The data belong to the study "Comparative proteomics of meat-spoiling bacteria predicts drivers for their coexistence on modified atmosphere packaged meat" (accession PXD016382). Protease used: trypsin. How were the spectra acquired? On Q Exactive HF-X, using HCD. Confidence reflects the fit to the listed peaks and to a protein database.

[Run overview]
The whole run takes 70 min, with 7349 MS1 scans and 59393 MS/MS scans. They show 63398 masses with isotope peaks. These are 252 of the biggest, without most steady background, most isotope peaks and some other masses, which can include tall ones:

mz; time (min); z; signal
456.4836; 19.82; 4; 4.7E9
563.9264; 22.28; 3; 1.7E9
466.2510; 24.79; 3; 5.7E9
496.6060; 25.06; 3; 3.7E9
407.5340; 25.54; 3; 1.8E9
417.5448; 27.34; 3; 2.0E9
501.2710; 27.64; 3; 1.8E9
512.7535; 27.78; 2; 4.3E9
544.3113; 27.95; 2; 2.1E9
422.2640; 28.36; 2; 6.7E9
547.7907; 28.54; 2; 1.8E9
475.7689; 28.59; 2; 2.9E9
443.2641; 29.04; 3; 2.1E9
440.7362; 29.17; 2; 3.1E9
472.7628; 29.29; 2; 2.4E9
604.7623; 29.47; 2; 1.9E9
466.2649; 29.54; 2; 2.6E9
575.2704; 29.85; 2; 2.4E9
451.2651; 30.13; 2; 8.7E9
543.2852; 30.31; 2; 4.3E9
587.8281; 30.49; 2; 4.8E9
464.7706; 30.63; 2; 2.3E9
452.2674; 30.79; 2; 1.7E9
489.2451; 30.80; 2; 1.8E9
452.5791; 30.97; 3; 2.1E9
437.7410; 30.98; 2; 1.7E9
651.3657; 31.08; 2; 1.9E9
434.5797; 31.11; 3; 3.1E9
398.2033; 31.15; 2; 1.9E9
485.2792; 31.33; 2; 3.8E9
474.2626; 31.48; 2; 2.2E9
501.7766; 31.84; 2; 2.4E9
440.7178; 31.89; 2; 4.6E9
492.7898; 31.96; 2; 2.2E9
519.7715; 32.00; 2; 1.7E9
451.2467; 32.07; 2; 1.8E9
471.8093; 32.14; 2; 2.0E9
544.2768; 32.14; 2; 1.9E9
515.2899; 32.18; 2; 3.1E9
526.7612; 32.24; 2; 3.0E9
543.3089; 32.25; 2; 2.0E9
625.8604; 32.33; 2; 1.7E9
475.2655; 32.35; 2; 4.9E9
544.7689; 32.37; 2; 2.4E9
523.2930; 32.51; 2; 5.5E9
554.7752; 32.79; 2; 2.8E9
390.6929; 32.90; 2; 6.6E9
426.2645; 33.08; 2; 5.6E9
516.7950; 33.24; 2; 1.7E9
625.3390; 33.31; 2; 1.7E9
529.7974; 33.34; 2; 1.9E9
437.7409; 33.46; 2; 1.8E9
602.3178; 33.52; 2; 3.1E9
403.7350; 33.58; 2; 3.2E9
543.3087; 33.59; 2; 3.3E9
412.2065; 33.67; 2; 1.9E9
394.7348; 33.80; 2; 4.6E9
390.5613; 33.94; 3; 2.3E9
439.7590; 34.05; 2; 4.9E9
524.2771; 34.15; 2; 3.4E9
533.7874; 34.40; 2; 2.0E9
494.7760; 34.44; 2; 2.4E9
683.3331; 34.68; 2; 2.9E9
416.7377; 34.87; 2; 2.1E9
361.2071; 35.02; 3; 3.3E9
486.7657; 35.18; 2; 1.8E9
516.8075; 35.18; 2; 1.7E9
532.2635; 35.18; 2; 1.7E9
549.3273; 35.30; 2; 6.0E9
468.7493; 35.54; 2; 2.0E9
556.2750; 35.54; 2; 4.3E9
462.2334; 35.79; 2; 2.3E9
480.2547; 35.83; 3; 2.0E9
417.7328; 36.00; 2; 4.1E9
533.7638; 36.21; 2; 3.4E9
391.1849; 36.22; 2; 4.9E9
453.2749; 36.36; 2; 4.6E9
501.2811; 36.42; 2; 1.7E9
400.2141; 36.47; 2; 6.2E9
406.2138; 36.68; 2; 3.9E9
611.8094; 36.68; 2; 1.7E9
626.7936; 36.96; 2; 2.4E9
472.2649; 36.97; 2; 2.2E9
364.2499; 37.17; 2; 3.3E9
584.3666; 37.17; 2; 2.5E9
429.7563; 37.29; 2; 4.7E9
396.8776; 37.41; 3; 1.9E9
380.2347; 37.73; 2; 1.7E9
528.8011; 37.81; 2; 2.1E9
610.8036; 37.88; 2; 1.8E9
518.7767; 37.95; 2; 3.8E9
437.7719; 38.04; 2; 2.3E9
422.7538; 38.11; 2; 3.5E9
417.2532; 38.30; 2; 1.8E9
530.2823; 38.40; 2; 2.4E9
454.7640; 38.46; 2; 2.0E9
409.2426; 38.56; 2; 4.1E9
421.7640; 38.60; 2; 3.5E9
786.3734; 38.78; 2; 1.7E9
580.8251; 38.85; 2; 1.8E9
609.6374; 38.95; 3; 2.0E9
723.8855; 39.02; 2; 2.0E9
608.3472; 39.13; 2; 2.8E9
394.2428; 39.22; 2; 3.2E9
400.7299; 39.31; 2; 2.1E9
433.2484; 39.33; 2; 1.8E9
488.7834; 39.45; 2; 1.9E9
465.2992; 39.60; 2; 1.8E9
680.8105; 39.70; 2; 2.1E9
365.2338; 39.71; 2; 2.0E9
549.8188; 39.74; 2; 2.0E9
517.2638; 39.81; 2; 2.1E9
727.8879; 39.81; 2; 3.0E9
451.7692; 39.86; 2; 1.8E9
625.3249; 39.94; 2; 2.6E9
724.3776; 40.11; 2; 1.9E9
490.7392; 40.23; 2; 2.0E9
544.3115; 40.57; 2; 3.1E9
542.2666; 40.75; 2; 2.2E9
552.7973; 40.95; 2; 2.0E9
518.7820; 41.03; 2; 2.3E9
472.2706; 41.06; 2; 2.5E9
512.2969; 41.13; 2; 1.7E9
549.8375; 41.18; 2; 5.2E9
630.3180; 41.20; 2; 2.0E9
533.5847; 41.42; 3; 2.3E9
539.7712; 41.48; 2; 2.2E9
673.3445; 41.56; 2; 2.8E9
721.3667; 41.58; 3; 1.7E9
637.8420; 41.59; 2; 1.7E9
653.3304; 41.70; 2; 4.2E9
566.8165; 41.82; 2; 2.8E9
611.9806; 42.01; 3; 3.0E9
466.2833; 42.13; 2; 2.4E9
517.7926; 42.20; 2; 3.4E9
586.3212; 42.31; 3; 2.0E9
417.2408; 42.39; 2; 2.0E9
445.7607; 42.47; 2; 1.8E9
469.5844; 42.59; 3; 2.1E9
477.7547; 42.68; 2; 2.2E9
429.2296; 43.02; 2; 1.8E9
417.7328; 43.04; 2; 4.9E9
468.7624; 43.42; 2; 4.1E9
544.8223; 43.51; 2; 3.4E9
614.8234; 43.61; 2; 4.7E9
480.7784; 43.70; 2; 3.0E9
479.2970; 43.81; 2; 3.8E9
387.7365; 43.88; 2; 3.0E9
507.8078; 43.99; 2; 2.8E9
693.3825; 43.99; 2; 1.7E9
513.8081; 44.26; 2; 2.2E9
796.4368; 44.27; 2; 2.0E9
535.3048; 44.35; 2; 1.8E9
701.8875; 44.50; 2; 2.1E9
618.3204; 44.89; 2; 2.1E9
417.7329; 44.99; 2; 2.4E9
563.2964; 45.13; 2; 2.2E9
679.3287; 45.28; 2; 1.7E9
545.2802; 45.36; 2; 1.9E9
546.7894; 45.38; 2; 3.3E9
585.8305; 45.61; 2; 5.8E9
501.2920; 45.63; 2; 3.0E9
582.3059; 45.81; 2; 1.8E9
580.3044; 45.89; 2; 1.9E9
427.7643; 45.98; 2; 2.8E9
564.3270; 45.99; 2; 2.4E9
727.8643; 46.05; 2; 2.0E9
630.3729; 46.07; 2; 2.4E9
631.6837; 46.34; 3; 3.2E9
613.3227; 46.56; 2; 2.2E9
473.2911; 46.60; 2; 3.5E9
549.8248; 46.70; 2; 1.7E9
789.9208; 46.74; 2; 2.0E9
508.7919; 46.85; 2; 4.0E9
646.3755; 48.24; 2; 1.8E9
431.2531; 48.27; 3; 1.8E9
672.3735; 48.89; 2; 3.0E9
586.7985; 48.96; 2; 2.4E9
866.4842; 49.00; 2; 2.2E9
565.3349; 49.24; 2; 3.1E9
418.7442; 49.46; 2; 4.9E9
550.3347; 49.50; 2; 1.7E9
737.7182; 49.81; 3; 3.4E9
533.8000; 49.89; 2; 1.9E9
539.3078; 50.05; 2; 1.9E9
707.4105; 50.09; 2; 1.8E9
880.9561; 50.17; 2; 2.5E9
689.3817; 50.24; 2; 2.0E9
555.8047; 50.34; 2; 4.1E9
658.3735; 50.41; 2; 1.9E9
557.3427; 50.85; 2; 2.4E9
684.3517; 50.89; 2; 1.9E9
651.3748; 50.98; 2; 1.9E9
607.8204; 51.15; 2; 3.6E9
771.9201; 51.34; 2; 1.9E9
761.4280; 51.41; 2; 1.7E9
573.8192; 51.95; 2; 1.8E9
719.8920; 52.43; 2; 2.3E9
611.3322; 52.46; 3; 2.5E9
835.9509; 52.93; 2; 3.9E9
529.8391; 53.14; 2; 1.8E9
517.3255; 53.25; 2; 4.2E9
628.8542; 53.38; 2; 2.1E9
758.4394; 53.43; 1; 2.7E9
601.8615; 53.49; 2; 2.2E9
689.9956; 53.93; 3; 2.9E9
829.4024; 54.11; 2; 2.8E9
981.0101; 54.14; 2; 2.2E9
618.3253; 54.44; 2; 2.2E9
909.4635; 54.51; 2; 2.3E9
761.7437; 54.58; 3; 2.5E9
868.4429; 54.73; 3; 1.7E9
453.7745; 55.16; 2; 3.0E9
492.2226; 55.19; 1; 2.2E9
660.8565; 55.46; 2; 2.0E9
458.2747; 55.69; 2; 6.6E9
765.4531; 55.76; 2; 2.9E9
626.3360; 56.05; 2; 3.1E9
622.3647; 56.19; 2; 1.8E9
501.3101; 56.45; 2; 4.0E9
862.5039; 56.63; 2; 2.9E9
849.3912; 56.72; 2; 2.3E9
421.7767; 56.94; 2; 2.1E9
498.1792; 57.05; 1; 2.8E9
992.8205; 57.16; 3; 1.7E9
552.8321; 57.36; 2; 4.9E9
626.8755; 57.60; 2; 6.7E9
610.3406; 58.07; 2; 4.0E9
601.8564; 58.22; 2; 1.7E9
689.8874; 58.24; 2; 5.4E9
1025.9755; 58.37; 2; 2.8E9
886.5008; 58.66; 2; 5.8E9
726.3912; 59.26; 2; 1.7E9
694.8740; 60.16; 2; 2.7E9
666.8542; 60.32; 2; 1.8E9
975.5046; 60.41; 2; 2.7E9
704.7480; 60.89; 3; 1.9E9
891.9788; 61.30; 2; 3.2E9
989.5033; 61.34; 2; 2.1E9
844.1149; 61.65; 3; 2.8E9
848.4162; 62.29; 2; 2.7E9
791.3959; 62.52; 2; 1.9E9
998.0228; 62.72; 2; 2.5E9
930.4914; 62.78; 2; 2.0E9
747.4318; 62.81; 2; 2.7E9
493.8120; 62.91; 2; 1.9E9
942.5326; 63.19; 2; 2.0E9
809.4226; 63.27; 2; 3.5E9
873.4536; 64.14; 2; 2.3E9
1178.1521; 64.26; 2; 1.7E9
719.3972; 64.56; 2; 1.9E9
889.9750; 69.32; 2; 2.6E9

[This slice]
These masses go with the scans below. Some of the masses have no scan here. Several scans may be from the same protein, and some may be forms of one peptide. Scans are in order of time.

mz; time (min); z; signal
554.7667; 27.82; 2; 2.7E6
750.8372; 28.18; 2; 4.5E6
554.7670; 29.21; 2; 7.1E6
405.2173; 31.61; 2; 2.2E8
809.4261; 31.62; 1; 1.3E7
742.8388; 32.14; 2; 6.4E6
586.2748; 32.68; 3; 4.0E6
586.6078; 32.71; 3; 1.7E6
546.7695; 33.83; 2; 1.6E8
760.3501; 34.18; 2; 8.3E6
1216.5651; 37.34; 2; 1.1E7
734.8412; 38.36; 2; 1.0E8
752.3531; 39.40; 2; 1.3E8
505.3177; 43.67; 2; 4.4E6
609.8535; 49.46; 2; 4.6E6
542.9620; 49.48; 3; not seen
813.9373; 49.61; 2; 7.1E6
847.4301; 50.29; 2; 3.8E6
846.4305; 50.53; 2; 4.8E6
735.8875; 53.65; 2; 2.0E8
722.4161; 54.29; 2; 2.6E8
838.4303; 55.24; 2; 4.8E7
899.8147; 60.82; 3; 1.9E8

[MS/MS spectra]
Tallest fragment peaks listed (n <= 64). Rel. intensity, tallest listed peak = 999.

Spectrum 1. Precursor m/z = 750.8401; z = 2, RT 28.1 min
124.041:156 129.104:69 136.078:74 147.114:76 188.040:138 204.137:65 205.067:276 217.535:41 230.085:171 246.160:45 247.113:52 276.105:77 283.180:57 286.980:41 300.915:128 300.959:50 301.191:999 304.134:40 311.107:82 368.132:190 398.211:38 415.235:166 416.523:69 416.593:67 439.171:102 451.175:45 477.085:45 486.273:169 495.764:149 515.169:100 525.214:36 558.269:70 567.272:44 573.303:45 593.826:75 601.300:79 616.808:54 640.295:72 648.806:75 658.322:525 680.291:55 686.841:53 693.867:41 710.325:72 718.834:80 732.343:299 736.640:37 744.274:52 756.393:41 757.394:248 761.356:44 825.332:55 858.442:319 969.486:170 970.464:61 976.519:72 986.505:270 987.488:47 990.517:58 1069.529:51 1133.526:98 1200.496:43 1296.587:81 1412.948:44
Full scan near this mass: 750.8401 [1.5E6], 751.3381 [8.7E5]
Ions assigned:
y1 +K: 147.114
y2 +G: 204.137
y3 +P: 301.191
y4 +N: 415.235
y5 +A: 486.273
y6 +D: 601.300
y7 +G: 658.322
y8 +V: 757.394
y9 +T: 858.442
y10 +Q: 986.505
y11++ +M[Oxidation]: 567.272
y12++ +Y: 648.806
b2 +GM[Oxidation]: 205.067
b3 +Y: 368.132
b4 +M[Oxidation]: 515.169
b6 +QT: 744.274
y1-H2O: 129.104
y3-H2O: 283.180
y4-NH3: 398.211
y11-H2O++: 558.269
y12-CH4SO++: 616.808
y12-NH3++: 640.295
b3-CH4SO: 304.134
b7-H2O: 825.332
parent-CH4SO++: 718.834
internal-M[Oxidation]Q: 276.105
internal-M[Oxidation]Y: 311.107
internal-YM[Oxidation]Q: 439.171
imm. Y: 136.078
Plausible peptides:
#1 GM[Oxidation]YM[Oxidation]QTVGDANPGK (very strong)
From: Malonyl CoA-acyl carrier protein transacylase (C122C_0884, A0A9Q3SWZ6)

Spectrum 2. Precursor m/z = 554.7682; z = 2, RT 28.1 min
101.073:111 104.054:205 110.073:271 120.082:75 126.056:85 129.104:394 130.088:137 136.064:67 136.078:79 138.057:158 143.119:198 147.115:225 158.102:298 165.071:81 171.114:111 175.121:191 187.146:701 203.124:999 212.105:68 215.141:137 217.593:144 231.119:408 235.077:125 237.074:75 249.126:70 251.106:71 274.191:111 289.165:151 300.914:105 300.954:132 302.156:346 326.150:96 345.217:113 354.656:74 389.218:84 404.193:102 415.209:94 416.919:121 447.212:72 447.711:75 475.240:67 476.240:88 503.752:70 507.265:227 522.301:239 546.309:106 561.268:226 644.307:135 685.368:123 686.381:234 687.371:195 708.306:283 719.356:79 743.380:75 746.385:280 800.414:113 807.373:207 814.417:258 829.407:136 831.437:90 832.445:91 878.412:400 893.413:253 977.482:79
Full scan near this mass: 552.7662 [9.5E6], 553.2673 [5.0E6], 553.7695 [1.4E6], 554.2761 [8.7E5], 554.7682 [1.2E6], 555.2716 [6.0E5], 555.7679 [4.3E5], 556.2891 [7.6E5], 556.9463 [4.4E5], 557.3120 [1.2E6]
Ions assigned:
y1 +K: 147.115
y3 +NQ: 389.218
y5 +GD: 561.268
y6 +M[Oxidation]: 708.306
y6++: 354.656
y7 +V: 807.373
y7++: 404.193
y8 +A: 878.412
y9 +V: 977.482
b2 +MV: 231.119
b3 +A: 302.156
y1-H2O: 129.104
y1-NH3: 130.088
y6-CH4SO: 644.307
y7-CH4SO: 743.380
y8-CH4SO: 814.417
a2: 203.124
imm. Q: 101.073
imm. M: 104.054
Plausible peptides:
#1 MVAVM[Oxidation]GDNQK (very strong)
From: Malonyl CoA-acyl carrier protein transacylase (C122C_0884, A0A9Q3SWZ6)

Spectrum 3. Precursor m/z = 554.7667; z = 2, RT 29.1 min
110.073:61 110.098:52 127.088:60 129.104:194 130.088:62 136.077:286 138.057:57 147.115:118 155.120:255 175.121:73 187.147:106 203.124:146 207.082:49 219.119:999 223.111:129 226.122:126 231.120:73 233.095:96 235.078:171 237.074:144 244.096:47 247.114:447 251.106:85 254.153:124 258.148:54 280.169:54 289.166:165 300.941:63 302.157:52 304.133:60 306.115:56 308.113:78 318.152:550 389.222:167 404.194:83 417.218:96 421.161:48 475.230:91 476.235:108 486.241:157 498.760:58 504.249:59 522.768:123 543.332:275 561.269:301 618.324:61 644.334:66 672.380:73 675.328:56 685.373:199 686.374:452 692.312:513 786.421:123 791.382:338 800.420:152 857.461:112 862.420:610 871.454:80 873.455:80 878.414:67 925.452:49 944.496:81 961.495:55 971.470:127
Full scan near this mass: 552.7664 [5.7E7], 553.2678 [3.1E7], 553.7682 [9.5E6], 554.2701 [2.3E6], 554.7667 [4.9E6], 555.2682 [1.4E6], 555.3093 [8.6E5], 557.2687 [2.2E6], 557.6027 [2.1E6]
Same precursor as scan 2. A modification may sit on another residue here, which would move the fragments between the two sites. The peaks in common include scan 2's y1, y3 and y5.
Ions assigned:
y1 +K: 147.115
y3 +NQ: 389.222
y4 +D: 504.249
y5 +G: 561.269
y6 +M: 692.312
y7 +V: 791.382
y8 +A: 862.420
y9 +V: 961.495
b2 +M[Oxidation]V: 247.114
b3 +A: 318.152
b4 +V: 417.218
y1-H2O: 129.104
y1-NH3: 130.088
y2-NH3: 258.148
y4-H2O: 486.241
b3-CH4SO: 254.153
a2: 219.119
parent-CH4SO++: 522.768
internal-VM-CO: 203.124
internal-VM: 231.120
internal-AVM: 302.157
Plausible peptides:
#1 M[Oxidation]VAVMGDNQK (very strong)
From: Malonyl CoA-acyl carrier protein transacylase (C122C_0884, A0A9Q3SWZ6)

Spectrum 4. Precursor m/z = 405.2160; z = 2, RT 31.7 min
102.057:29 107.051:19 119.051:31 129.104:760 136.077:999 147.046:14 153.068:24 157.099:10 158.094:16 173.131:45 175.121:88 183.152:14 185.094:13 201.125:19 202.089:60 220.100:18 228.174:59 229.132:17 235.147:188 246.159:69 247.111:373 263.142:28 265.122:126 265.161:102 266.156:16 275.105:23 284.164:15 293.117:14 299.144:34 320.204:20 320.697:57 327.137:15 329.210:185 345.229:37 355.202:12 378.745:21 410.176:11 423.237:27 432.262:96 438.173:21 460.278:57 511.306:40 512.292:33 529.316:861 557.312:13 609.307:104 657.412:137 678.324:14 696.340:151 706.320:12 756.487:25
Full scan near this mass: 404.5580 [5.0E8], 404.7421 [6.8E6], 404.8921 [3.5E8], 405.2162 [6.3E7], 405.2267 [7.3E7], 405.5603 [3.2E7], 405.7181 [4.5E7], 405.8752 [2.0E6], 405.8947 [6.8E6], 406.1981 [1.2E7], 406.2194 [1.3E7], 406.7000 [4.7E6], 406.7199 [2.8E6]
Ions assigned:
y1 +R: 175.121
y3 +TF: 423.237
y5 +GE: 609.307
y6 +S: 696.340
b2 +LS: 201.125
y1-NH3: 158.094
y6-H2O: 678.324
a2: 173.131
imm. E: 102.057
Plausible peptides:
#1 LSGETFR (strong)
From: Malonyl CoA-acyl carrier protein transacylase (C122C_0884, A0A9Q3SWZ6)
Probably co-isolated: EYYVKPSVAR (3+, m/z 404.56): y2 246.159, b2 293.117, y3 345.229, y4 432.262, y5 529.316, y6 657.412, y7 756.487

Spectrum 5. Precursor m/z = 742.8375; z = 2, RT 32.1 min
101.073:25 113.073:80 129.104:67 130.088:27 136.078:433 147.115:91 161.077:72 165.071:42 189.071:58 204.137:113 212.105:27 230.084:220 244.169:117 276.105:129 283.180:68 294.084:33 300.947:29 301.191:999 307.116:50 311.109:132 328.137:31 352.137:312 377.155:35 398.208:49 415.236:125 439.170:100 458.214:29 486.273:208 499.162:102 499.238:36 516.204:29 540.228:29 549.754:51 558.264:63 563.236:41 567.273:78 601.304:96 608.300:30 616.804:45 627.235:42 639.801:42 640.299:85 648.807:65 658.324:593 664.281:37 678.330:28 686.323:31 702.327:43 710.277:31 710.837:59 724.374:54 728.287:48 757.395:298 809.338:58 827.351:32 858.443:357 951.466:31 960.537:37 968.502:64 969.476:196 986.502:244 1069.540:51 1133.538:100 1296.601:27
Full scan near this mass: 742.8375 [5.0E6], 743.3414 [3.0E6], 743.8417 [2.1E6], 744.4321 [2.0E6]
Against scan 1, the neutral mass is about 16.01 Da lighter. Recurring here: that scan's y5, y6, y7, y8, y9, y10, y11++ and y12++.
Ions assigned:
y1 +K: 147.115
y2 +G: 204.137
y3 +P: 301.191
y4 +N: 415.236
y5 +A: 486.273
y6 +D: 601.304
y7 +G: 658.324
y8 +V: 757.395
y9 +T: 858.443
y10 +Q: 986.502
y11 +M[Oxidation]: 1133.538
y11++: 567.273
y12 +Y: 1296.601
y12++: 648.807
b2 +GM: 189.071
b3 +Y: 352.137
b5 +M[Oxidation]Q: 627.235
b6 +T: 728.287
b7 +V: 827.351
y1-H2O: 129.104
y1-NH3: 130.088
y3-H2O: 283.180
y4-NH3: 398.208
y10-NH3: 969.476
y11-CH4SO: 1069.540
y11-H2O++: 558.264
y12-CH4SO++: 616.804
y12-H2O++: 639.801
y12-NH3++: 640.299
b5-CH4SO: 563.236
b6-CH4SO: 664.281
b6-H2O: 710.277
b7-H2O: 809.338
a2: 161.077
parent-CH4SO++: 710.837
internal-NP: 212.105
internal-M[Oxidation]Q: 276.105
internal-YM[Oxidation]: 311.109
internal-M[Oxidation]QT: 377.155
internal-YM[Oxidation]Q: 439.170
imm. Q: 101.073
imm. Y: 136.078
Plausible peptides:
#1 GMYM[Oxidation]QTVGDANPGK (very strong)
From: Malonyl CoA-acyl carrier protein transacylase (C122C_0884, A0A9Q3SWZ6)

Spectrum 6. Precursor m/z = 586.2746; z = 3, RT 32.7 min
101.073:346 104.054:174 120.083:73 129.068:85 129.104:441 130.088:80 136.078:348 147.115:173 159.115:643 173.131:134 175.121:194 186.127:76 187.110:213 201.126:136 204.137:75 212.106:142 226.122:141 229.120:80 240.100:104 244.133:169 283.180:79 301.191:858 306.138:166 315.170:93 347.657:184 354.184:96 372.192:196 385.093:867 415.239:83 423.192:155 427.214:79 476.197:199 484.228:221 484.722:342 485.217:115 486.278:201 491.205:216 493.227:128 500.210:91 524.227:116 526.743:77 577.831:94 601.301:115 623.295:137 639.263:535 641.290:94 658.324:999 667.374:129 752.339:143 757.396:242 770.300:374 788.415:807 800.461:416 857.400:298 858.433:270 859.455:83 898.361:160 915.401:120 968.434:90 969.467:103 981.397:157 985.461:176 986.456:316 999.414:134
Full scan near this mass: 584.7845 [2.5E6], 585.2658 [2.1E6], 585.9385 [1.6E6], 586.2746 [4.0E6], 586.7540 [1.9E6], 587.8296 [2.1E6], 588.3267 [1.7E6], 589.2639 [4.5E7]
Ions assigned:
y1 +K: 147.115
y2 +G: 204.137
y3 +P: 301.191
y4 +N: 415.239
y5 +A: 486.278
y6 +D: 601.301
y7 +G: 658.324
y8 +V: 757.396
y9 +T: 858.433
b4: 476.197
b5 +Y: 639.263
b6 +M: 770.300
b7 +Q: 898.361
b8 +T: 999.414
b8++: 500.210
y1-H2O: 129.104
y1-NH3: 130.088
y2-H2O: 186.127
y2-NH3: 187.110
y3-H2O: 283.180
y7-NH3: 641.290
y10-NH3: 969.467
b8-H2O: 981.397
b8-H2O++: 491.205
internal-YMQT: 524.227
imm. Q: 101.073
imm. M: 104.054
imm. Y: 136.078
Plausible peptides:
#1 DRGM[Oxidation]YMQTVGDANPGK as its M+1 isotope (very strong)
From: Malonyl CoA-acyl carrier protein transacylase (C122C_0884, A0A9Q3SWZ6)

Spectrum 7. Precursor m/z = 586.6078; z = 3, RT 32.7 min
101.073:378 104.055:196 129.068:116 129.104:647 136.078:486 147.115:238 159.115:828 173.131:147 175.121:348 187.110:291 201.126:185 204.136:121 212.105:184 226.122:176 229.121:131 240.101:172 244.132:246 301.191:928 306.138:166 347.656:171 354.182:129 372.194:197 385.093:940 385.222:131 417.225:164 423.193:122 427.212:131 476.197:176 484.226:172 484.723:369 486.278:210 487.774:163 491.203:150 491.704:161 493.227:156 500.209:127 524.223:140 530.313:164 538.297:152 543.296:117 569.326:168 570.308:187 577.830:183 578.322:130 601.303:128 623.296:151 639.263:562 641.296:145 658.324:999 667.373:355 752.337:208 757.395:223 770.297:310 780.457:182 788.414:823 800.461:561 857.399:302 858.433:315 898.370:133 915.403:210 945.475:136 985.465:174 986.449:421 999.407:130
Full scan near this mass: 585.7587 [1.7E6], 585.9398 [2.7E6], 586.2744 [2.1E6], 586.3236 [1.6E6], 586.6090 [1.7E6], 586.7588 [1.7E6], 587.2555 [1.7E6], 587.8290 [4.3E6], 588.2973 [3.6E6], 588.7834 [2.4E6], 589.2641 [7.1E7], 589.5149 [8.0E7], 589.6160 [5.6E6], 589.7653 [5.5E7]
Ions assigned:
y1 +K: 147.115
y2 +G: 204.136
y3 +P: 301.191
y5 +AN: 486.278
y6 +D: 601.303
y7 +G: 658.324
y8 +V: 757.395
y9 +T: 858.433
b4: 476.197
b5 +Y: 639.263
b6 +M: 770.297
b7 +Q: 898.370
b8 +T: 999.407
b8++: 500.209
y1-H2O: 129.104
y2-NH3: 187.110
y7-NH3: 641.296
b8-H2O++: 491.203
b8-NH3++: 491.704
internal-YMQT: 524.223
imm. Q: 101.073
imm. M: 104.055
imm. Y: 136.078
Plausible peptides:
#1 DRGM[Oxidation]YMQTVGDANPGK as its M+2 isotope (very strong)
From: Malonyl CoA-acyl carrier protein transacylase (C122C_0884, A0A9Q3SWZ6)

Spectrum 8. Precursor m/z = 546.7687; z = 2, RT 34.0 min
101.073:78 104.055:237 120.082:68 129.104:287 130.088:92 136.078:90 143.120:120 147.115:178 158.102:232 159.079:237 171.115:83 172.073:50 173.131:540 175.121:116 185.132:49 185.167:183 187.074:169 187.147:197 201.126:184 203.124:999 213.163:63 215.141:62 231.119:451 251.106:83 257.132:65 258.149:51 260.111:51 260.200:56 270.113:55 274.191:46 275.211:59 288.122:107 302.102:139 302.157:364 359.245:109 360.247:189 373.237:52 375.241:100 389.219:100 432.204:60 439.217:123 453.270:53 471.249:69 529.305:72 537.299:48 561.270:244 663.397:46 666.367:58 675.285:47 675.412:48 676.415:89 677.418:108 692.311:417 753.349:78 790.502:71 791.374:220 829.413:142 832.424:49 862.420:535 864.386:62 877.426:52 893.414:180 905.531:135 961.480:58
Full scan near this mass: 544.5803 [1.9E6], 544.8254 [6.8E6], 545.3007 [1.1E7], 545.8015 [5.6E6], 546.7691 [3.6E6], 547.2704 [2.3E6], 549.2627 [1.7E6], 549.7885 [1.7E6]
Compared with scan 3, this peptide measures about 16.00 Da lighter. The peaks in common include scan 3's y1, y3, y5, y6, y7, y8 and y9. Shifted by that mass: scan 3's b2 to 231.119, b3 to 302.157.
Ions assigned:
y1 +K: 147.115
y3 +NQ: 389.219
y5 +GD: 561.270
y6 +M: 692.311
y7 +V: 791.374
y8 +A: 862.420
y9 +V: 961.480
b2 +MV: 231.119
b3 +A: 302.157
y1-H2O: 129.104
y1-NH3: 130.088
y2-NH3: 258.149
y6-NH3: 675.285
a2: 203.124
internal-VA-CO: 143.120
internal-VA: 171.115
imm. Q: 101.073
imm. M: 104.055
Plausible peptides:
#1 MVAVMGDNQK (very strong)
From: Malonyl CoA-acyl carrier protein transacylase (C122C_0884, A0A9Q3SWZ6)

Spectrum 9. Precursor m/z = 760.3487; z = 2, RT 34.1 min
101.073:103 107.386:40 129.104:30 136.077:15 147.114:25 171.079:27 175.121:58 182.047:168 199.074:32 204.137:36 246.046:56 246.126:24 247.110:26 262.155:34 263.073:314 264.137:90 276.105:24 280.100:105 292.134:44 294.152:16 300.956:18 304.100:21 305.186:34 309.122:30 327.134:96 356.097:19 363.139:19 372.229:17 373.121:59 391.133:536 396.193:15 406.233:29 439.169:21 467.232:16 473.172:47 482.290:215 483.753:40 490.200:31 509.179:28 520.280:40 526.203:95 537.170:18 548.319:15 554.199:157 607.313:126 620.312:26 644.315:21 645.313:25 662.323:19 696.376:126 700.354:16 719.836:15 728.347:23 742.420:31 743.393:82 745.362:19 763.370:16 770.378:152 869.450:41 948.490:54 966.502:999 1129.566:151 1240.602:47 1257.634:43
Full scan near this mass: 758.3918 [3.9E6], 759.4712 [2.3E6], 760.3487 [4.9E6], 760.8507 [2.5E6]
Ions assigned:
y1 +K: 147.114
y2 +G: 204.137
y3 +T: 305.186
y4 +T: 406.233
y5 +N: 520.280
y6 +S: 607.313
y7 +Y: 770.378
y8 +V: 869.450
y9 +P: 966.502
y9++: 483.753
y10 +Y: 1129.566
y11 +Q: 1257.634
b2 +DM[Oxidation]: 263.073
b3 +Q: 391.133
b4 +Y: 554.199
y1-H2O: 129.104
y9-H2O: 948.490
y11-NH3: 1240.602
y11-H2O++: 620.312
b2-CH4SO: 199.074
b3-CH4SO: 327.134
b3-H2O: 373.121
b4-CH4SO: 490.200
b4-NH3: 537.170
a3: 363.139
a4: 526.203
parent-CH4SO++: 728.347
internal-QY-CO: 264.137
internal-M[Oxidation]Q: 276.105
internal-QY: 292.134
internal-M[Oxidation]QY: 439.169
internal-PVYSNT: 662.323
imm. Q: 101.073
imm. Y: 136.077
Plausible peptides:
#1 DM[Oxidation]QYPVYSNTTGK (very strong)
From: Malonyl CoA-acyl carrier protein transacylase (C122C_0884, A0A9Q3SWZ6)

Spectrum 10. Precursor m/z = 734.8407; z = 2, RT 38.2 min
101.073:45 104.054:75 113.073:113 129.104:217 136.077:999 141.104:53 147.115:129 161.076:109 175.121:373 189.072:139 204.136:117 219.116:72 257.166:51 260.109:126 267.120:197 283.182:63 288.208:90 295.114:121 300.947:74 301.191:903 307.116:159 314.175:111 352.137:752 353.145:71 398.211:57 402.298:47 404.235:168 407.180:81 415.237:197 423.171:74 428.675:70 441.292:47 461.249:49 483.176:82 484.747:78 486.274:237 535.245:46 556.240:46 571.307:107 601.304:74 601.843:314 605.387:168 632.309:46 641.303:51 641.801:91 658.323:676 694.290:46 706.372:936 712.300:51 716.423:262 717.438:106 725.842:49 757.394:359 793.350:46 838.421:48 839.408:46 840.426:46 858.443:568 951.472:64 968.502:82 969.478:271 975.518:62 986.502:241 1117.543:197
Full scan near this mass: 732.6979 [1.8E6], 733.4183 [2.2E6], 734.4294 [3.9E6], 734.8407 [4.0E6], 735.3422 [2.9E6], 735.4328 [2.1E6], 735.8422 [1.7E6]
Compared with scan 5, this peptide measures about 15.99 Da lighter. Recurring here: that scan's y3, y4, y5, y6, y7, y8, y9 and y10. Moved by the same mass: that scan's y11 to 1117.543.
Ions assigned:
y1 +K: 147.115
y2 +G: 204.136
y3 +P: 301.191
y4 +N: 415.237
y5 +A: 486.274
y6 +D: 601.304
y7 +G: 658.323
y8 +V: 757.394
y9 +T: 858.443
y10 +Q: 986.502
y11 +M: 1117.543
b2 +GM: 189.072
b3 +Y: 352.137
b4 +M: 483.176
y1-H2O: 129.104
y3-H2O: 283.182
y4-NH3: 398.211
y7-NH3: 641.303
y9-H2O: 840.426
y10-NH3: 969.478
y10-H2O++: 484.747
b7-H2O: 793.350
a2: 161.076
parent-H2O++: 725.842
internal-MQ: 260.109
internal-MY-CO: 267.120
internal-MY: 295.114
imm. Q: 101.073
imm. M: 104.054
imm. Y: 136.077
Plausible peptides:
#1 GMYMQTVGDANPGK (very strong)
From: Malonyl CoA-acyl carrier protein transacylase (C122C_0884, A0A9Q3SWZ6)

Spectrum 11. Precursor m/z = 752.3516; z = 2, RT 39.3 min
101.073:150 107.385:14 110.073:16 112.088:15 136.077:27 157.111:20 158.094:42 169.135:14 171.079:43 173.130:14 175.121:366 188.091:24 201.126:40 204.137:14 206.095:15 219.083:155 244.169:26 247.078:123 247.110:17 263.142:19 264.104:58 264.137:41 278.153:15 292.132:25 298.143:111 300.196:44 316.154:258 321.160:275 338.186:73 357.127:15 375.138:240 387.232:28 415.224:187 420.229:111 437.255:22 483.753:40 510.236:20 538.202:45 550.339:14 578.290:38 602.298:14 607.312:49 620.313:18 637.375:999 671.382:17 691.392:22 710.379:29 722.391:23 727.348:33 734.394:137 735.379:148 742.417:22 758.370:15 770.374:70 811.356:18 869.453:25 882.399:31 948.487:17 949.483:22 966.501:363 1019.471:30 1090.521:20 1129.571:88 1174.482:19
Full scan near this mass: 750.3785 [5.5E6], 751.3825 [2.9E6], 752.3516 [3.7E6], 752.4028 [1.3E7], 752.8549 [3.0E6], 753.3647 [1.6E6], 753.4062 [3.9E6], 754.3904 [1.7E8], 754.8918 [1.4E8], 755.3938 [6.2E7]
Compared with scan 9, this peptide measures about 15.99 Da lighter. The peaks in common include that scan's y2, y6, y7, y8, y9, y9++ and y10. Moved by the same mass: scan 9's b2 to 247.078, b3 to 375.138, b4 to 538.202.
Ions assigned:
y2 +GK: 204.137
y6: 607.312
y7 +Y: 770.374
y8 +V: 869.453
y9 +P: 966.501
y9++: 483.753
y10 +Y: 1129.571
b2 +DM: 247.078
b3 +Q: 375.138
b4 +Y: 538.202
y9-H2O: 948.487
y9-NH3: 949.483
y11-H2O++: 620.313
b3-H2O: 357.127
a2: 219.083
imm. Q: 101.073
imm. Y: 136.077
Plausible peptides:
#1 DMQYPVYSNTTGK (very strong)
From: Malonyl CoA-acyl carrier protein transacylase (C122C_0884, A0A9Q3SWZ6)

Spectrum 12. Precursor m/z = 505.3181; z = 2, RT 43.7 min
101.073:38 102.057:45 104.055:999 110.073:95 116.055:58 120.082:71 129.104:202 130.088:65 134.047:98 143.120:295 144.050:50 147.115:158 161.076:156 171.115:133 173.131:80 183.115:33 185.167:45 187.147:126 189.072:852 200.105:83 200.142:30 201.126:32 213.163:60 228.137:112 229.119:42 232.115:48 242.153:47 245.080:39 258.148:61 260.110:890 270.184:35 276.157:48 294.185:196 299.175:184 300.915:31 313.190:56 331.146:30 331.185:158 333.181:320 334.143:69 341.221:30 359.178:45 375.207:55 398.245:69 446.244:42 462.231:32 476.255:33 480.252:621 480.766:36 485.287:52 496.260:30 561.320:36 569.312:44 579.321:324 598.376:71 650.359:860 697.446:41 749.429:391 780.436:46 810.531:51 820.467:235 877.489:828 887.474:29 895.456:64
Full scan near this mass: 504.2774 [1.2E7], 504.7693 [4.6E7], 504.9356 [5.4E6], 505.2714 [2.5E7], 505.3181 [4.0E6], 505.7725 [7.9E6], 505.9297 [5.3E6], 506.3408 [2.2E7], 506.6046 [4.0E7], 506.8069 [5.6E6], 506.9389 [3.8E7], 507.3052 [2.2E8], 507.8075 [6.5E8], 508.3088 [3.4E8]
Ions assigned:
y5: 485.287
y6 +I: 598.376
y7 +V: 697.446
y8 +L: 810.531
b2 +AQ: 200.105
b3 +L: 313.190
imm. Q: 101.073
Plausible peptides:
#1 AQLVIGGVPR (very weak)
From: Malonyl CoA-acyl carrier protein transacylase (C122C_0884, A0A9Q3SWZ6), if the peptide is right

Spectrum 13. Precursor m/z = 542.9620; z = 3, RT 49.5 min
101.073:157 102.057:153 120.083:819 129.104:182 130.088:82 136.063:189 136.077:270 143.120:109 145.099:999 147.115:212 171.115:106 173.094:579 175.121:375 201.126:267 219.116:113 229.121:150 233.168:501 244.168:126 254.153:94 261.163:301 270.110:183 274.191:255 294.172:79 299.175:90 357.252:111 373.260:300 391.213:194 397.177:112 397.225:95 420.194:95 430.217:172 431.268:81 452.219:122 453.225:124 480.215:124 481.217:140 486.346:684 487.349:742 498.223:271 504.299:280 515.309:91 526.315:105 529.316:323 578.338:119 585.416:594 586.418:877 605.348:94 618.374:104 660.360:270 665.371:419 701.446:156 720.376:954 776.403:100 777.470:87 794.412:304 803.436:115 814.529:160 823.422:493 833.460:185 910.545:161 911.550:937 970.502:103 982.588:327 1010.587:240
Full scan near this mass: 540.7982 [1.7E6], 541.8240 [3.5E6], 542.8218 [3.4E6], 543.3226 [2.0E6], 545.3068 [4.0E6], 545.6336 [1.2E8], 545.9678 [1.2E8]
Ions assigned:
y1 +K: 147.115
y4 +NAV: 431.268
y5 +F: 578.338
y6 +S: 665.371
y7 +E: 794.412
b3 +RYA: 391.213
b4 +I: 504.299
b5 +T: 605.348
b6 +D: 720.376
b7 +L: 833.460
y1-H2O: 129.104
y1-NH3: 130.088
y7-H2O: 776.403
b5-H2O++: 294.172
internal-SFNA: 420.194
imm. E: 102.057
imm. F: 120.083
imm. Y: 136.077
Plausible peptides:
#1 RYAITDLESFNAVK (very strong)
From: Malonyl CoA-acyl carrier protein transacylase (C122C_0884, A0A9Q3SWZ6)

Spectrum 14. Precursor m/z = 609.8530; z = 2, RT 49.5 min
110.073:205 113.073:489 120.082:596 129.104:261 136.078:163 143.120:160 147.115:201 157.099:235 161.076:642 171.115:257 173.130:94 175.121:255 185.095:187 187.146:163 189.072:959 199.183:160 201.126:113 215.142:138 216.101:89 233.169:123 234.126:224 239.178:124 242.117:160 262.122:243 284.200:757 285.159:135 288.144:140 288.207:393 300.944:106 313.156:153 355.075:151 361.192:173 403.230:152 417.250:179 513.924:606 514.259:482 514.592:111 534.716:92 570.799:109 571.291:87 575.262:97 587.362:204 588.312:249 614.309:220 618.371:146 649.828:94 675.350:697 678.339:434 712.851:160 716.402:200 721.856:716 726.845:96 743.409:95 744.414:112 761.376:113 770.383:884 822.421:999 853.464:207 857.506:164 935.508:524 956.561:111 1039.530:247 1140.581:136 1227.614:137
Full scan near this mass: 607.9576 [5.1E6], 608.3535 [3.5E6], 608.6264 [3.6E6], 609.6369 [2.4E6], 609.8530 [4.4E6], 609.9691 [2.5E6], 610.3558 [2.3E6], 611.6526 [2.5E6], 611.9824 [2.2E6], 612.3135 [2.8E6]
Ions assigned:
y1 +K: 147.115
y4 +GAQ: 403.230
y6 +GQ: 588.312
y7 +S: 675.350
y8 +F: 822.421
y9 +L: 935.508
b2 +LG: 171.115
b3 +I: 284.200
y1-H2O: 129.104
y6-NH3: 571.291
a2: 143.120
imm. F: 120.082
Plausible peptides:
#1 LGILFSGQGAQK (very strong)
From: Malonyl CoA-acyl carrier protein transacylase (C122C_0884, A0A9Q3SWZ6)
Probably co-isolated: GMVPSGASTGEHEAVELR (3+, m/z 609.63): y1 175.121, b2 189.072, b3 288.144, y2 288.207, y3 417.250, y5 587.362, y6 716.402, y7 853.464, y9 1039.530, y10 1140.581, y11 1227.614

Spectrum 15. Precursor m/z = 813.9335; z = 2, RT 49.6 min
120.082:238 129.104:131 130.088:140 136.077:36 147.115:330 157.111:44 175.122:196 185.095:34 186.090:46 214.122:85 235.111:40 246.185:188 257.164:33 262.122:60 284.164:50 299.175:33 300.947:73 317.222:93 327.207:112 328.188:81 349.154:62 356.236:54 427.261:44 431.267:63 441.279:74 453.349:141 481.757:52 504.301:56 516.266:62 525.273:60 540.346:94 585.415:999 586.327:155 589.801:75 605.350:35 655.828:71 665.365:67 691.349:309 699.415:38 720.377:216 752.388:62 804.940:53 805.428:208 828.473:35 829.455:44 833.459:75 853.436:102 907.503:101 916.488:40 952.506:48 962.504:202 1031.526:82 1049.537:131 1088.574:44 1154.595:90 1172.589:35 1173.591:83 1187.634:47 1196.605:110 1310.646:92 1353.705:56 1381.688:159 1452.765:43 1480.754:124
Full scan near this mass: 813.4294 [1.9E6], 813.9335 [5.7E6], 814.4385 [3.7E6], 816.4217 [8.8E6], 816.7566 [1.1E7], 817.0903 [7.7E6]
The same neutral mass as scan 13, at another charge and at about the same time. The peaks in common include that scan's b4, b5, b6, b7, y1, y4 and y6.
Ions assigned:
y1 +K: 147.115
y2 +V: 246.185
y3 +A: 317.222
y4 +N: 431.267
y6 +SF: 665.365
y8 +LE: 907.503
b4: 504.301
b5 +T: 605.350
b6 +D: 720.377
b7 +L: 833.459
b8 +E: 962.504
b8++: 481.757
b9 +S: 1049.537
b9++: 525.273
b10 +F: 1196.605
b11 +N: 1310.646
b11++: 655.828
b12 +A: 1381.688
b12++: 691.349
b13 +V: 1480.754
y1-H2O: 129.104
y1-NH3: 130.088
y13-H2O: 1452.765
b9-H2O: 1031.526
b9-H2O++: 516.266
b10-H2O++: 589.801
a12: 1353.705
parent-H2O++: 804.940
parent-NH3++: 805.428
internal-NA: 186.090
internal-YA: 235.111
internal-FN: 262.122
internal-SFN: 349.154
imm. F: 120.082
imm. Y: 136.077
Plausible peptides:
#1 RYAITDLESFNAVK (strong)
From: Malonyl CoA-acyl carrier protein transacylase (C122C_0884, A0A9Q3SWZ6)

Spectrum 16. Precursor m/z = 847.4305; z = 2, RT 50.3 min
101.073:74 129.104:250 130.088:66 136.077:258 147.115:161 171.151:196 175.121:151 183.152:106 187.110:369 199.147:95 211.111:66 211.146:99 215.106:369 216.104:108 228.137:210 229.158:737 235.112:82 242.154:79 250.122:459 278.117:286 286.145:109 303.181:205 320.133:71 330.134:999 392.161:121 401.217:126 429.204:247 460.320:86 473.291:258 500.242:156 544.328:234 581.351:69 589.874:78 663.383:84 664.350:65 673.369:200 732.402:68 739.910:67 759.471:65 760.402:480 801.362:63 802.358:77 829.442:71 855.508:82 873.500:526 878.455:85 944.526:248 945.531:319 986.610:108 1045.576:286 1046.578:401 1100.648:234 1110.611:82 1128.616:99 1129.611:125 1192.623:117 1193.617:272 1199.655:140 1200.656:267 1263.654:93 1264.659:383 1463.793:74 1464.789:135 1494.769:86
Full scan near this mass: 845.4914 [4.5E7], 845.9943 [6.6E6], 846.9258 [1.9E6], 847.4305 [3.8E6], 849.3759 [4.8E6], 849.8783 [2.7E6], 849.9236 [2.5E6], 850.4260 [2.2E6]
Ions assigned:
y1 +R: 175.121
y2 +Q: 303.181
y4 +GI: 473.291
y5 +A: 544.328
y6 +E: 673.369
y7 +S: 760.402
y9 +AL: 944.526
y10 +T: 1045.576
y11 +M[Oxidation]: 1192.623
y12 +A: 1263.654
b2 +DV: 215.106
b3 +D: 330.134
b4 +V: 429.204
b5 +A: 500.242
y11-CH4SO: 1128.616
y12-CH4SO: 1199.655
b8-H2O: 801.362
a2: 187.110
internal-AGI: 242.154
internal-DVA: 286.145
internal-AM[Oxidation]T: 320.133
imm. Q: 101.073
y9 isotope: 945.531
y10 isotope: 1046.578
y11-CH4SO isotope: 1129.611
y11 isotope: 1193.617
y12-CH4SO isotope: 1200.656
y12 isotope: 1264.659
Plausible peptides:
#1 DVDVAM[Oxidation]TALSEAGIQR as its M+2 isotope (very strong)
From: Malonyl CoA-acyl carrier protein transacylase (C122C_0884, A0A9Q3SWZ6)

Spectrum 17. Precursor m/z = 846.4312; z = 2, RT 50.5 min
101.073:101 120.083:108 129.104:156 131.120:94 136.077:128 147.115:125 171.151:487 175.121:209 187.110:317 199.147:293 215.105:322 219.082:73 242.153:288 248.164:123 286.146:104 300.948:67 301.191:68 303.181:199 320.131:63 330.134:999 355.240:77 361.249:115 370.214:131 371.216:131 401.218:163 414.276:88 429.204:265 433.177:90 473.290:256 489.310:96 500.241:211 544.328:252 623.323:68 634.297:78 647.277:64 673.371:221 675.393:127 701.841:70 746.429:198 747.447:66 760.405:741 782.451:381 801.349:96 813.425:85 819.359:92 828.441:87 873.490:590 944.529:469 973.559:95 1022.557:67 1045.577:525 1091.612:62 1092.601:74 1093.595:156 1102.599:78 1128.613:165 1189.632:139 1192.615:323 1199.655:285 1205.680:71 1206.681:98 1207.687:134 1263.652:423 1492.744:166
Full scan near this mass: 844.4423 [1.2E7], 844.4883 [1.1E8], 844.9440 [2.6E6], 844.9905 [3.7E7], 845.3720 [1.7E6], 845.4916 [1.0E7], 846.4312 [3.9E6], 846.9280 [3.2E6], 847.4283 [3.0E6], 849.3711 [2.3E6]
Ions assigned:
y1 +R: 175.121
y2 +Q: 303.181
y4 +GI: 473.290
y5 +A: 544.328
y6 +E: 673.371
y7 +S: 760.405
y8 +L: 873.490
y9 +A: 944.529
y10 +T: 1045.577
y11 +M[Oxidation]: 1192.615
y12 +A: 1263.652
b2 +DV: 215.105
b3 +D: 330.134
b4 +V: 429.204
b5 +A: 500.241
b6 +M[Oxidation]: 647.277
b8 +TA: 819.359
y11-CH4SO: 1128.613
y12-CH4SO: 1199.655
y12-H2O++: 623.323
b8-H2O: 801.349
a2: 187.110
internal-AM[Oxidation]: 219.082
internal-IQ: 242.153
internal-DVA: 286.146
internal-AM[Oxidation]T: 320.131
internal-AGIQ: 370.214
internal-DVAM[Oxidation]: 433.177
imm. Q: 101.073
Plausible peptides:
#1 DVDVAM[Oxidation]TALSEAGIQR (very strong)
From: Malonyl CoA-acyl carrier protein transacylase (C122C_0884, A0A9Q3SWZ6)
Probably co-isolated: VVSDTSENIAWQLTK (2+, m/z 845.95): y1 147.115, b2 199.147, y2 248.164, y3 361.249, y4 489.310, y5 675.393, y6 746.429, y8 973.559, y9 1102.599, y10 1189.632, y13 1492.744

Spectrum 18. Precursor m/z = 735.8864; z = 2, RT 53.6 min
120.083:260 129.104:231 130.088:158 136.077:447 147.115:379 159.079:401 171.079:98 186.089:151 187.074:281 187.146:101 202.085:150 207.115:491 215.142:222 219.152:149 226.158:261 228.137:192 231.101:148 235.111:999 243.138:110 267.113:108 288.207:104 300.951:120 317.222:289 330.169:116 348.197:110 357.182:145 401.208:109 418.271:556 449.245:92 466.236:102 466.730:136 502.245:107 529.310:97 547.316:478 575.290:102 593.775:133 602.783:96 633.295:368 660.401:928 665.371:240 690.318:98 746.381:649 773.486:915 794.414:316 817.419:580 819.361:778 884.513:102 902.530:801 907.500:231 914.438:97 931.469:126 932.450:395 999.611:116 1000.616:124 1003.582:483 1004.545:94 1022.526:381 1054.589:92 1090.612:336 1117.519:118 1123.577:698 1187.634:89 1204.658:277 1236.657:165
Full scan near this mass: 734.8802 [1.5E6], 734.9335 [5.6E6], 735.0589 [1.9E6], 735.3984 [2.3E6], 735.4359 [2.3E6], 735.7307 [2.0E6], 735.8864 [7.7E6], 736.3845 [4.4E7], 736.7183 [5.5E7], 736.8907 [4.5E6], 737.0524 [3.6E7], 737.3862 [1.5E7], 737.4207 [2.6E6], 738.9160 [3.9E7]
Compared with scan 15, the neutral mass is about 156.09 Da lighter. Shared peaks include that scan's y1, y3, y6 and y8. Moved by the same mass: scan 15's b4 to 348.197 (b3 here), b5 to 449.245 (b4 here).
Ions assigned:
y1 +K: 147.115
y3 +AV: 317.222
y6 +SFN: 665.371
y7 +E: 794.414
y8 +L: 907.500
y9 +D: 1022.526
y10 +T: 1123.577
y11 +I: 1236.657
b2 +YA: 235.111
b3 +I: 348.197
b4 +T: 449.245
y1-H2O: 129.104
y1-NH3: 130.088
a2: 207.115
internal-ITD: 330.169
internal-AITD: 401.208
imm. F: 120.083
imm. Y: 136.077
Plausible peptides:
#1 YAITDLESFNAVK (very strong)
From: Malonyl CoA-acyl carrier protein transacylase (C122C_0884, A0A9Q3SWZ6)
Probably co-isolated: DAPKYDELANSTEILETGIK (3+, m/z 736.38): b2 187.074, y4 418.271, y5 547.316, b5 575.290, y6 660.401, b6 690.318, y7 773.486, b7 819.361, y8 902.530, b8 932.450, y9 1003.582, y10 1090.612, y11 1204.658

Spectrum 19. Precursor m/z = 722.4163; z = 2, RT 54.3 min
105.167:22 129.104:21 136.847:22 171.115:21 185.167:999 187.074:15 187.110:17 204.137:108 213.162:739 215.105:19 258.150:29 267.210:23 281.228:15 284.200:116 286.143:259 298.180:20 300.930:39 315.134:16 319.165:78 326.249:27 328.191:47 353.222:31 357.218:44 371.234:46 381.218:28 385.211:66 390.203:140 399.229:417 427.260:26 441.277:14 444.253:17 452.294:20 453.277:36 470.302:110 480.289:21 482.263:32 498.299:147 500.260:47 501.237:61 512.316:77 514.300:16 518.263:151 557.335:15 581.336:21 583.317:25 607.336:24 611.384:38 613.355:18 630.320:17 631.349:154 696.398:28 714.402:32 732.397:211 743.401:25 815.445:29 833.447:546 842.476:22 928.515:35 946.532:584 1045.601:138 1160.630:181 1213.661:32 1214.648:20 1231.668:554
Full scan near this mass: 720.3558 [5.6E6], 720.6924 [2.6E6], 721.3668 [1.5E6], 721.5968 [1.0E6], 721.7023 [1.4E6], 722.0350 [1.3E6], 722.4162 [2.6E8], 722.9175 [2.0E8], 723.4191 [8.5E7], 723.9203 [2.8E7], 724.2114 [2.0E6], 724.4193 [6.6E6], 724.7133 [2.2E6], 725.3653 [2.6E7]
Ions assigned:
y2 +GK: 204.137
y3 +D: 319.165
y4 +A: 390.203
y5 +Q: 518.263
y6 +L: 631.349
y7 +T: 732.397
y8 +T: 833.447
y9 +L: 946.532
y10 +V: 1045.601
y11 +D: 1160.630
y12 +A: 1231.668
b2 +LV: 213.162
b3 +A: 284.200
b4 +D: 399.229
b5 +V: 498.299
b6 +L: 611.384
y1-H2O: 129.104
y2-NH3: 187.110
y5-NH3: 501.237
y9-H2O: 928.515
y10-H2O++: 514.300
y12-H2O: 1213.661
y12-NH3: 1214.648
y12-H2O++: 607.336
b4-H2O: 381.218
b5-H2O: 480.289
a2: 185.167
a4: 371.234
a5: 470.302
internal-VA: 171.115
internal-AD: 187.074
internal-DV: 215.105
internal-VAD: 286.143
internal-QAD: 315.134
internal-DVL: 328.191
internal-VADV: 385.211
internal-TTLQ: 444.253
Plausible peptides:
#1 LVADVLTTLQADGK (very strong)
From: Malonyl CoA-acyl carrier protein transacylase (C122C_0884, A0A9Q3SWZ6)

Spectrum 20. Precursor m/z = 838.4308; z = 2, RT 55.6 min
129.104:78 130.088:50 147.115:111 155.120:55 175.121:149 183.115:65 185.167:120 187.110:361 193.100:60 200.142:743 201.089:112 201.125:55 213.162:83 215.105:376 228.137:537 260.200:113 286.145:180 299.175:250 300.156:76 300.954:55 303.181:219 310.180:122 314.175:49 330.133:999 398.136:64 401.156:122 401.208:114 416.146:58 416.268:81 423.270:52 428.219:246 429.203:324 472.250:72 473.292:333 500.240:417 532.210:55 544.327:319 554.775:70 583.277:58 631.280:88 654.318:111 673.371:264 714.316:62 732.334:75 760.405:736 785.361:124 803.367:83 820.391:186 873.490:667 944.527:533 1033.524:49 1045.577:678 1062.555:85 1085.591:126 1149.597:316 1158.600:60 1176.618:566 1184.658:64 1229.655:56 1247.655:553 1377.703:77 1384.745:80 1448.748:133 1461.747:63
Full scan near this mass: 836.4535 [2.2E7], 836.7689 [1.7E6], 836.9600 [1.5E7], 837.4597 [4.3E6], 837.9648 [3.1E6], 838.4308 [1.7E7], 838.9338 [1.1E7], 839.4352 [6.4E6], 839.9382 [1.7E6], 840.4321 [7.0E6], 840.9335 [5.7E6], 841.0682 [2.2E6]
Relative to scan 17, the neutral mass is about 16.00 Da lighter. Recurring here: scan 17's y2, y4, y5, y6, y7, y8, y9 and y10. Shifted by that mass: scan 17's b6 to 631.280, b8 to 803.367, y11 to 1176.618, y12 to 1247.655.
Ions assigned:
y1 +R: 175.121
y2 +Q: 303.181
y3 +I: 416.268
y4 +G: 473.292
y5 +A: 544.327
y6 +E: 673.371
y7 +S: 760.405
y8 +L: 873.490
y9 +A: 944.527
y10 +T: 1045.577
y11 +M: 1176.618
y12 +A: 1247.655
y14 +DV: 1461.747
b2 +DV: 215.105
b3 +D: 330.133
b4 +V: 429.203
b5 +A: 500.240
b6 +M: 631.280
b7 +T: 732.334
b8 +A: 803.367
y11-H2O: 1158.600
y12-H2O: 1229.655
b7-H2O: 714.316
b8-H2O: 785.361
a2: 187.110
a4: 401.208
internal-LS-H2O: 183.115
internal-EA: 201.089
internal-LS: 201.125
internal-DVA: 286.145
internal-GIQ: 299.175
internal-VDV: 314.175
Plausible peptides:
#1 DVDVAMTALSEAGIQR (very strong)
From: Malonyl CoA-acyl carrier protein transacylase (C122C_0884, A0A9Q3SWZ6)

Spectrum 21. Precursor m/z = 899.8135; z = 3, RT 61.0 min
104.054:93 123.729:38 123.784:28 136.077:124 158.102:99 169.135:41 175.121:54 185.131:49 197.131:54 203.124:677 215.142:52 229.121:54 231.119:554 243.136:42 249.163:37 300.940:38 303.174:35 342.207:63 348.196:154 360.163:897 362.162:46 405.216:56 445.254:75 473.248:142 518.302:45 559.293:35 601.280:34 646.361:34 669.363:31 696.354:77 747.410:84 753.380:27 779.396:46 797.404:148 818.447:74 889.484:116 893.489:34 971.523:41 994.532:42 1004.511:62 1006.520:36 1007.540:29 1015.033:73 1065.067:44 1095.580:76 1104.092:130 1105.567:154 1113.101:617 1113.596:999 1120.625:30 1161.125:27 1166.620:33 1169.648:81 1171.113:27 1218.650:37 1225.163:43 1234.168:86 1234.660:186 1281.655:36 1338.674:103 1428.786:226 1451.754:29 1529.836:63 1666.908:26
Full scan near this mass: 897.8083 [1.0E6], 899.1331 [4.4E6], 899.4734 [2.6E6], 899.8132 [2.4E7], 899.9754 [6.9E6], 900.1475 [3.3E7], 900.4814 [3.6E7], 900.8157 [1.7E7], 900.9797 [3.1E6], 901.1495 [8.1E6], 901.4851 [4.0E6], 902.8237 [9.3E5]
Ions assigned:
y1 +R: 175.121
y3 +TE: 405.216
y4 +L: 518.302
y5 +Q: 646.361
y6 +T: 747.410
y7 +A: 818.447
y8 +A: 889.484
y9 +D: 1004.511
y10 +T: 1105.567
y11 +L: 1218.650
y13 +PL: 1428.786
y14 +T: 1529.836
y15 +H: 1666.908
y18++ +GAF: 971.523
y19++ +S: 1015.033
y21++ +PV: 1113.101
y22++ +L: 1169.648
y23++ +E: 1234.168
b2 +MV: 231.119
b3 +E: 360.163
b4 +L: 473.248
y19-NH3++: 1006.520
y21-H2O++: 1104.092
y22-NH3++: 1161.125
y23-H2O++: 1225.163
a2: 203.124
a4: 445.254
internal-PV-CO: 169.135
internal-PV: 197.131
internal-LT: 215.142
internal-VE: 229.121
internal-EL: 243.136
internal-VEL: 342.207
internal-PVSGAF: 559.293
imm. M: 104.054
y21++ isotope: 1113.596
y23++ isotope: 1234.660
Plausible peptides:
#1 MVELPVSGAFHTPLLTDAATQLTER (very strong)
From: Malonyl CoA-acyl carrier protein transacylase (C122C_0884, A0A9Q3SWZ6)
Probably co-isolated: ALYLGDATTSIEAAFGAK (2+, m/z 899.97): b2 185.131, b3 348.196, y9 893.489, y10 994.532, y11 1095.580, y12 1166.620, y13 1281.655, y14 1338.674, y15 1451.754

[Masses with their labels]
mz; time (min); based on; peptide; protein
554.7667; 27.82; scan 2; MVAVM[Oxidation]GDNQK; Malonyl CoA-acyl carrier protein transacylase (A0A9Q3SWZ6)
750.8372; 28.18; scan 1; GM[Oxidation]YM[Oxidation]QTVGDANPGK; Malonyl CoA-acyl carrier protein transacylase (A0A9Q3SWZ6)
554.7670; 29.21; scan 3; M[Oxidation]VAVMGDNQK; Malonyl CoA-acyl carrier protein transacylase (A0A9Q3SWZ6)
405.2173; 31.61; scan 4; LSGETFR; Malonyl CoA-acyl carrier protein transacylase (A0A9Q3SWZ6)
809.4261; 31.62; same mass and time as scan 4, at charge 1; LSGETFR; Malonyl CoA-acyl carrier protein transacylase (A0A9Q3SWZ6)
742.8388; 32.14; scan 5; GMYM[Oxidation]QTVGDANPGK; Malonyl CoA-acyl carrier protein transacylase (A0A9Q3SWZ6)
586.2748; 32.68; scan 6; DRGM[Oxidation]YMQTVGDANPGK as its M+1 isotope; Malonyl CoA-acyl carrier protein transacylase (A0A9Q3SWZ6)
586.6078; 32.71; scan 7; DRGM[Oxidation]YMQTVGDANPGK as its M+2 isotope; Malonyl CoA-acyl carrier protein transacylase (A0A9Q3SWZ6)
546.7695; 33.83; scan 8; MVAVMGDNQK; Malonyl CoA-acyl carrier protein transacylase (A0A9Q3SWZ6)
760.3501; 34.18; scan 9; DM[Oxidation]QYPVYSNTTGK; Malonyl CoA-acyl carrier protein transacylase (A0A9Q3SWZ6)
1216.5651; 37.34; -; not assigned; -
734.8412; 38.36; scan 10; GMYMQTVGDANPGK; Malonyl CoA-acyl carrier protein transacylase (A0A9Q3SWZ6)
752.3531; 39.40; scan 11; DMQYPVYSNTTGK; Malonyl CoA-acyl carrier protein transacylase (A0A9Q3SWZ6)
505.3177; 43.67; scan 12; AQLVIGGVPR (only a guess); Malonyl CoA-acyl carrier protein transacylase (A0A9Q3SWZ6), if the peptide is right
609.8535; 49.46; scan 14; LGILFSGQGAQK; Malonyl CoA-acyl carrier protein transacylase (A0A9Q3SWZ6)
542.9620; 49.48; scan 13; RYAITDLESFNAVK; Malonyl CoA-acyl carrier protein transacylase (A0A9Q3SWZ6)
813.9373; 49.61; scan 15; RYAITDLESFNAVK; Malonyl CoA-acyl carrier protein transacylase (A0A9Q3SWZ6)
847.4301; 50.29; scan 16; DVDVAM[Oxidation]TALSEAGIQR as its M+2 isotope; Malonyl CoA-acyl carrier protein transacylase (A0A9Q3SWZ6)
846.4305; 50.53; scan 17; DVDVAM[Oxidation]TALSEAGIQR; Malonyl CoA-acyl carrier protein transacylase (A0A9Q3SWZ6)
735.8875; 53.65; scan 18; YAITDLESFNAVK; Malonyl CoA-acyl carrier protein transacylase (A0A9Q3SWZ6)
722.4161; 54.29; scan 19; LVADVLTTLQADGK; Malonyl CoA-acyl carrier protein transacylase (A0A9Q3SWZ6)
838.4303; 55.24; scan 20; DVDVAMTALSEAGIQR; Malonyl CoA-acyl carrier protein transacylase (A0A9Q3SWZ6)
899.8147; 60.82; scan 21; MVELPVSGAFHTPLLTDAATQLTER; Malonyl CoA-acyl carrier protein transacylase (A0A9Q3SWZ6)

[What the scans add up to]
- Scans 1, 2, 3, 4, 5, 6, 7, 8, 9, 10, 11, 13, 14, 15, 16, 17, 18, 19, 20 and 21: 11 peptides of Malonyl CoA-acyl carrier protein transacylase (C122C_0884, A0A9Q3SWZ6). These scans cover residues 3-14, 112-151, 172-232 and 291-304 of its 314 residues. Scan 12 may belong here too.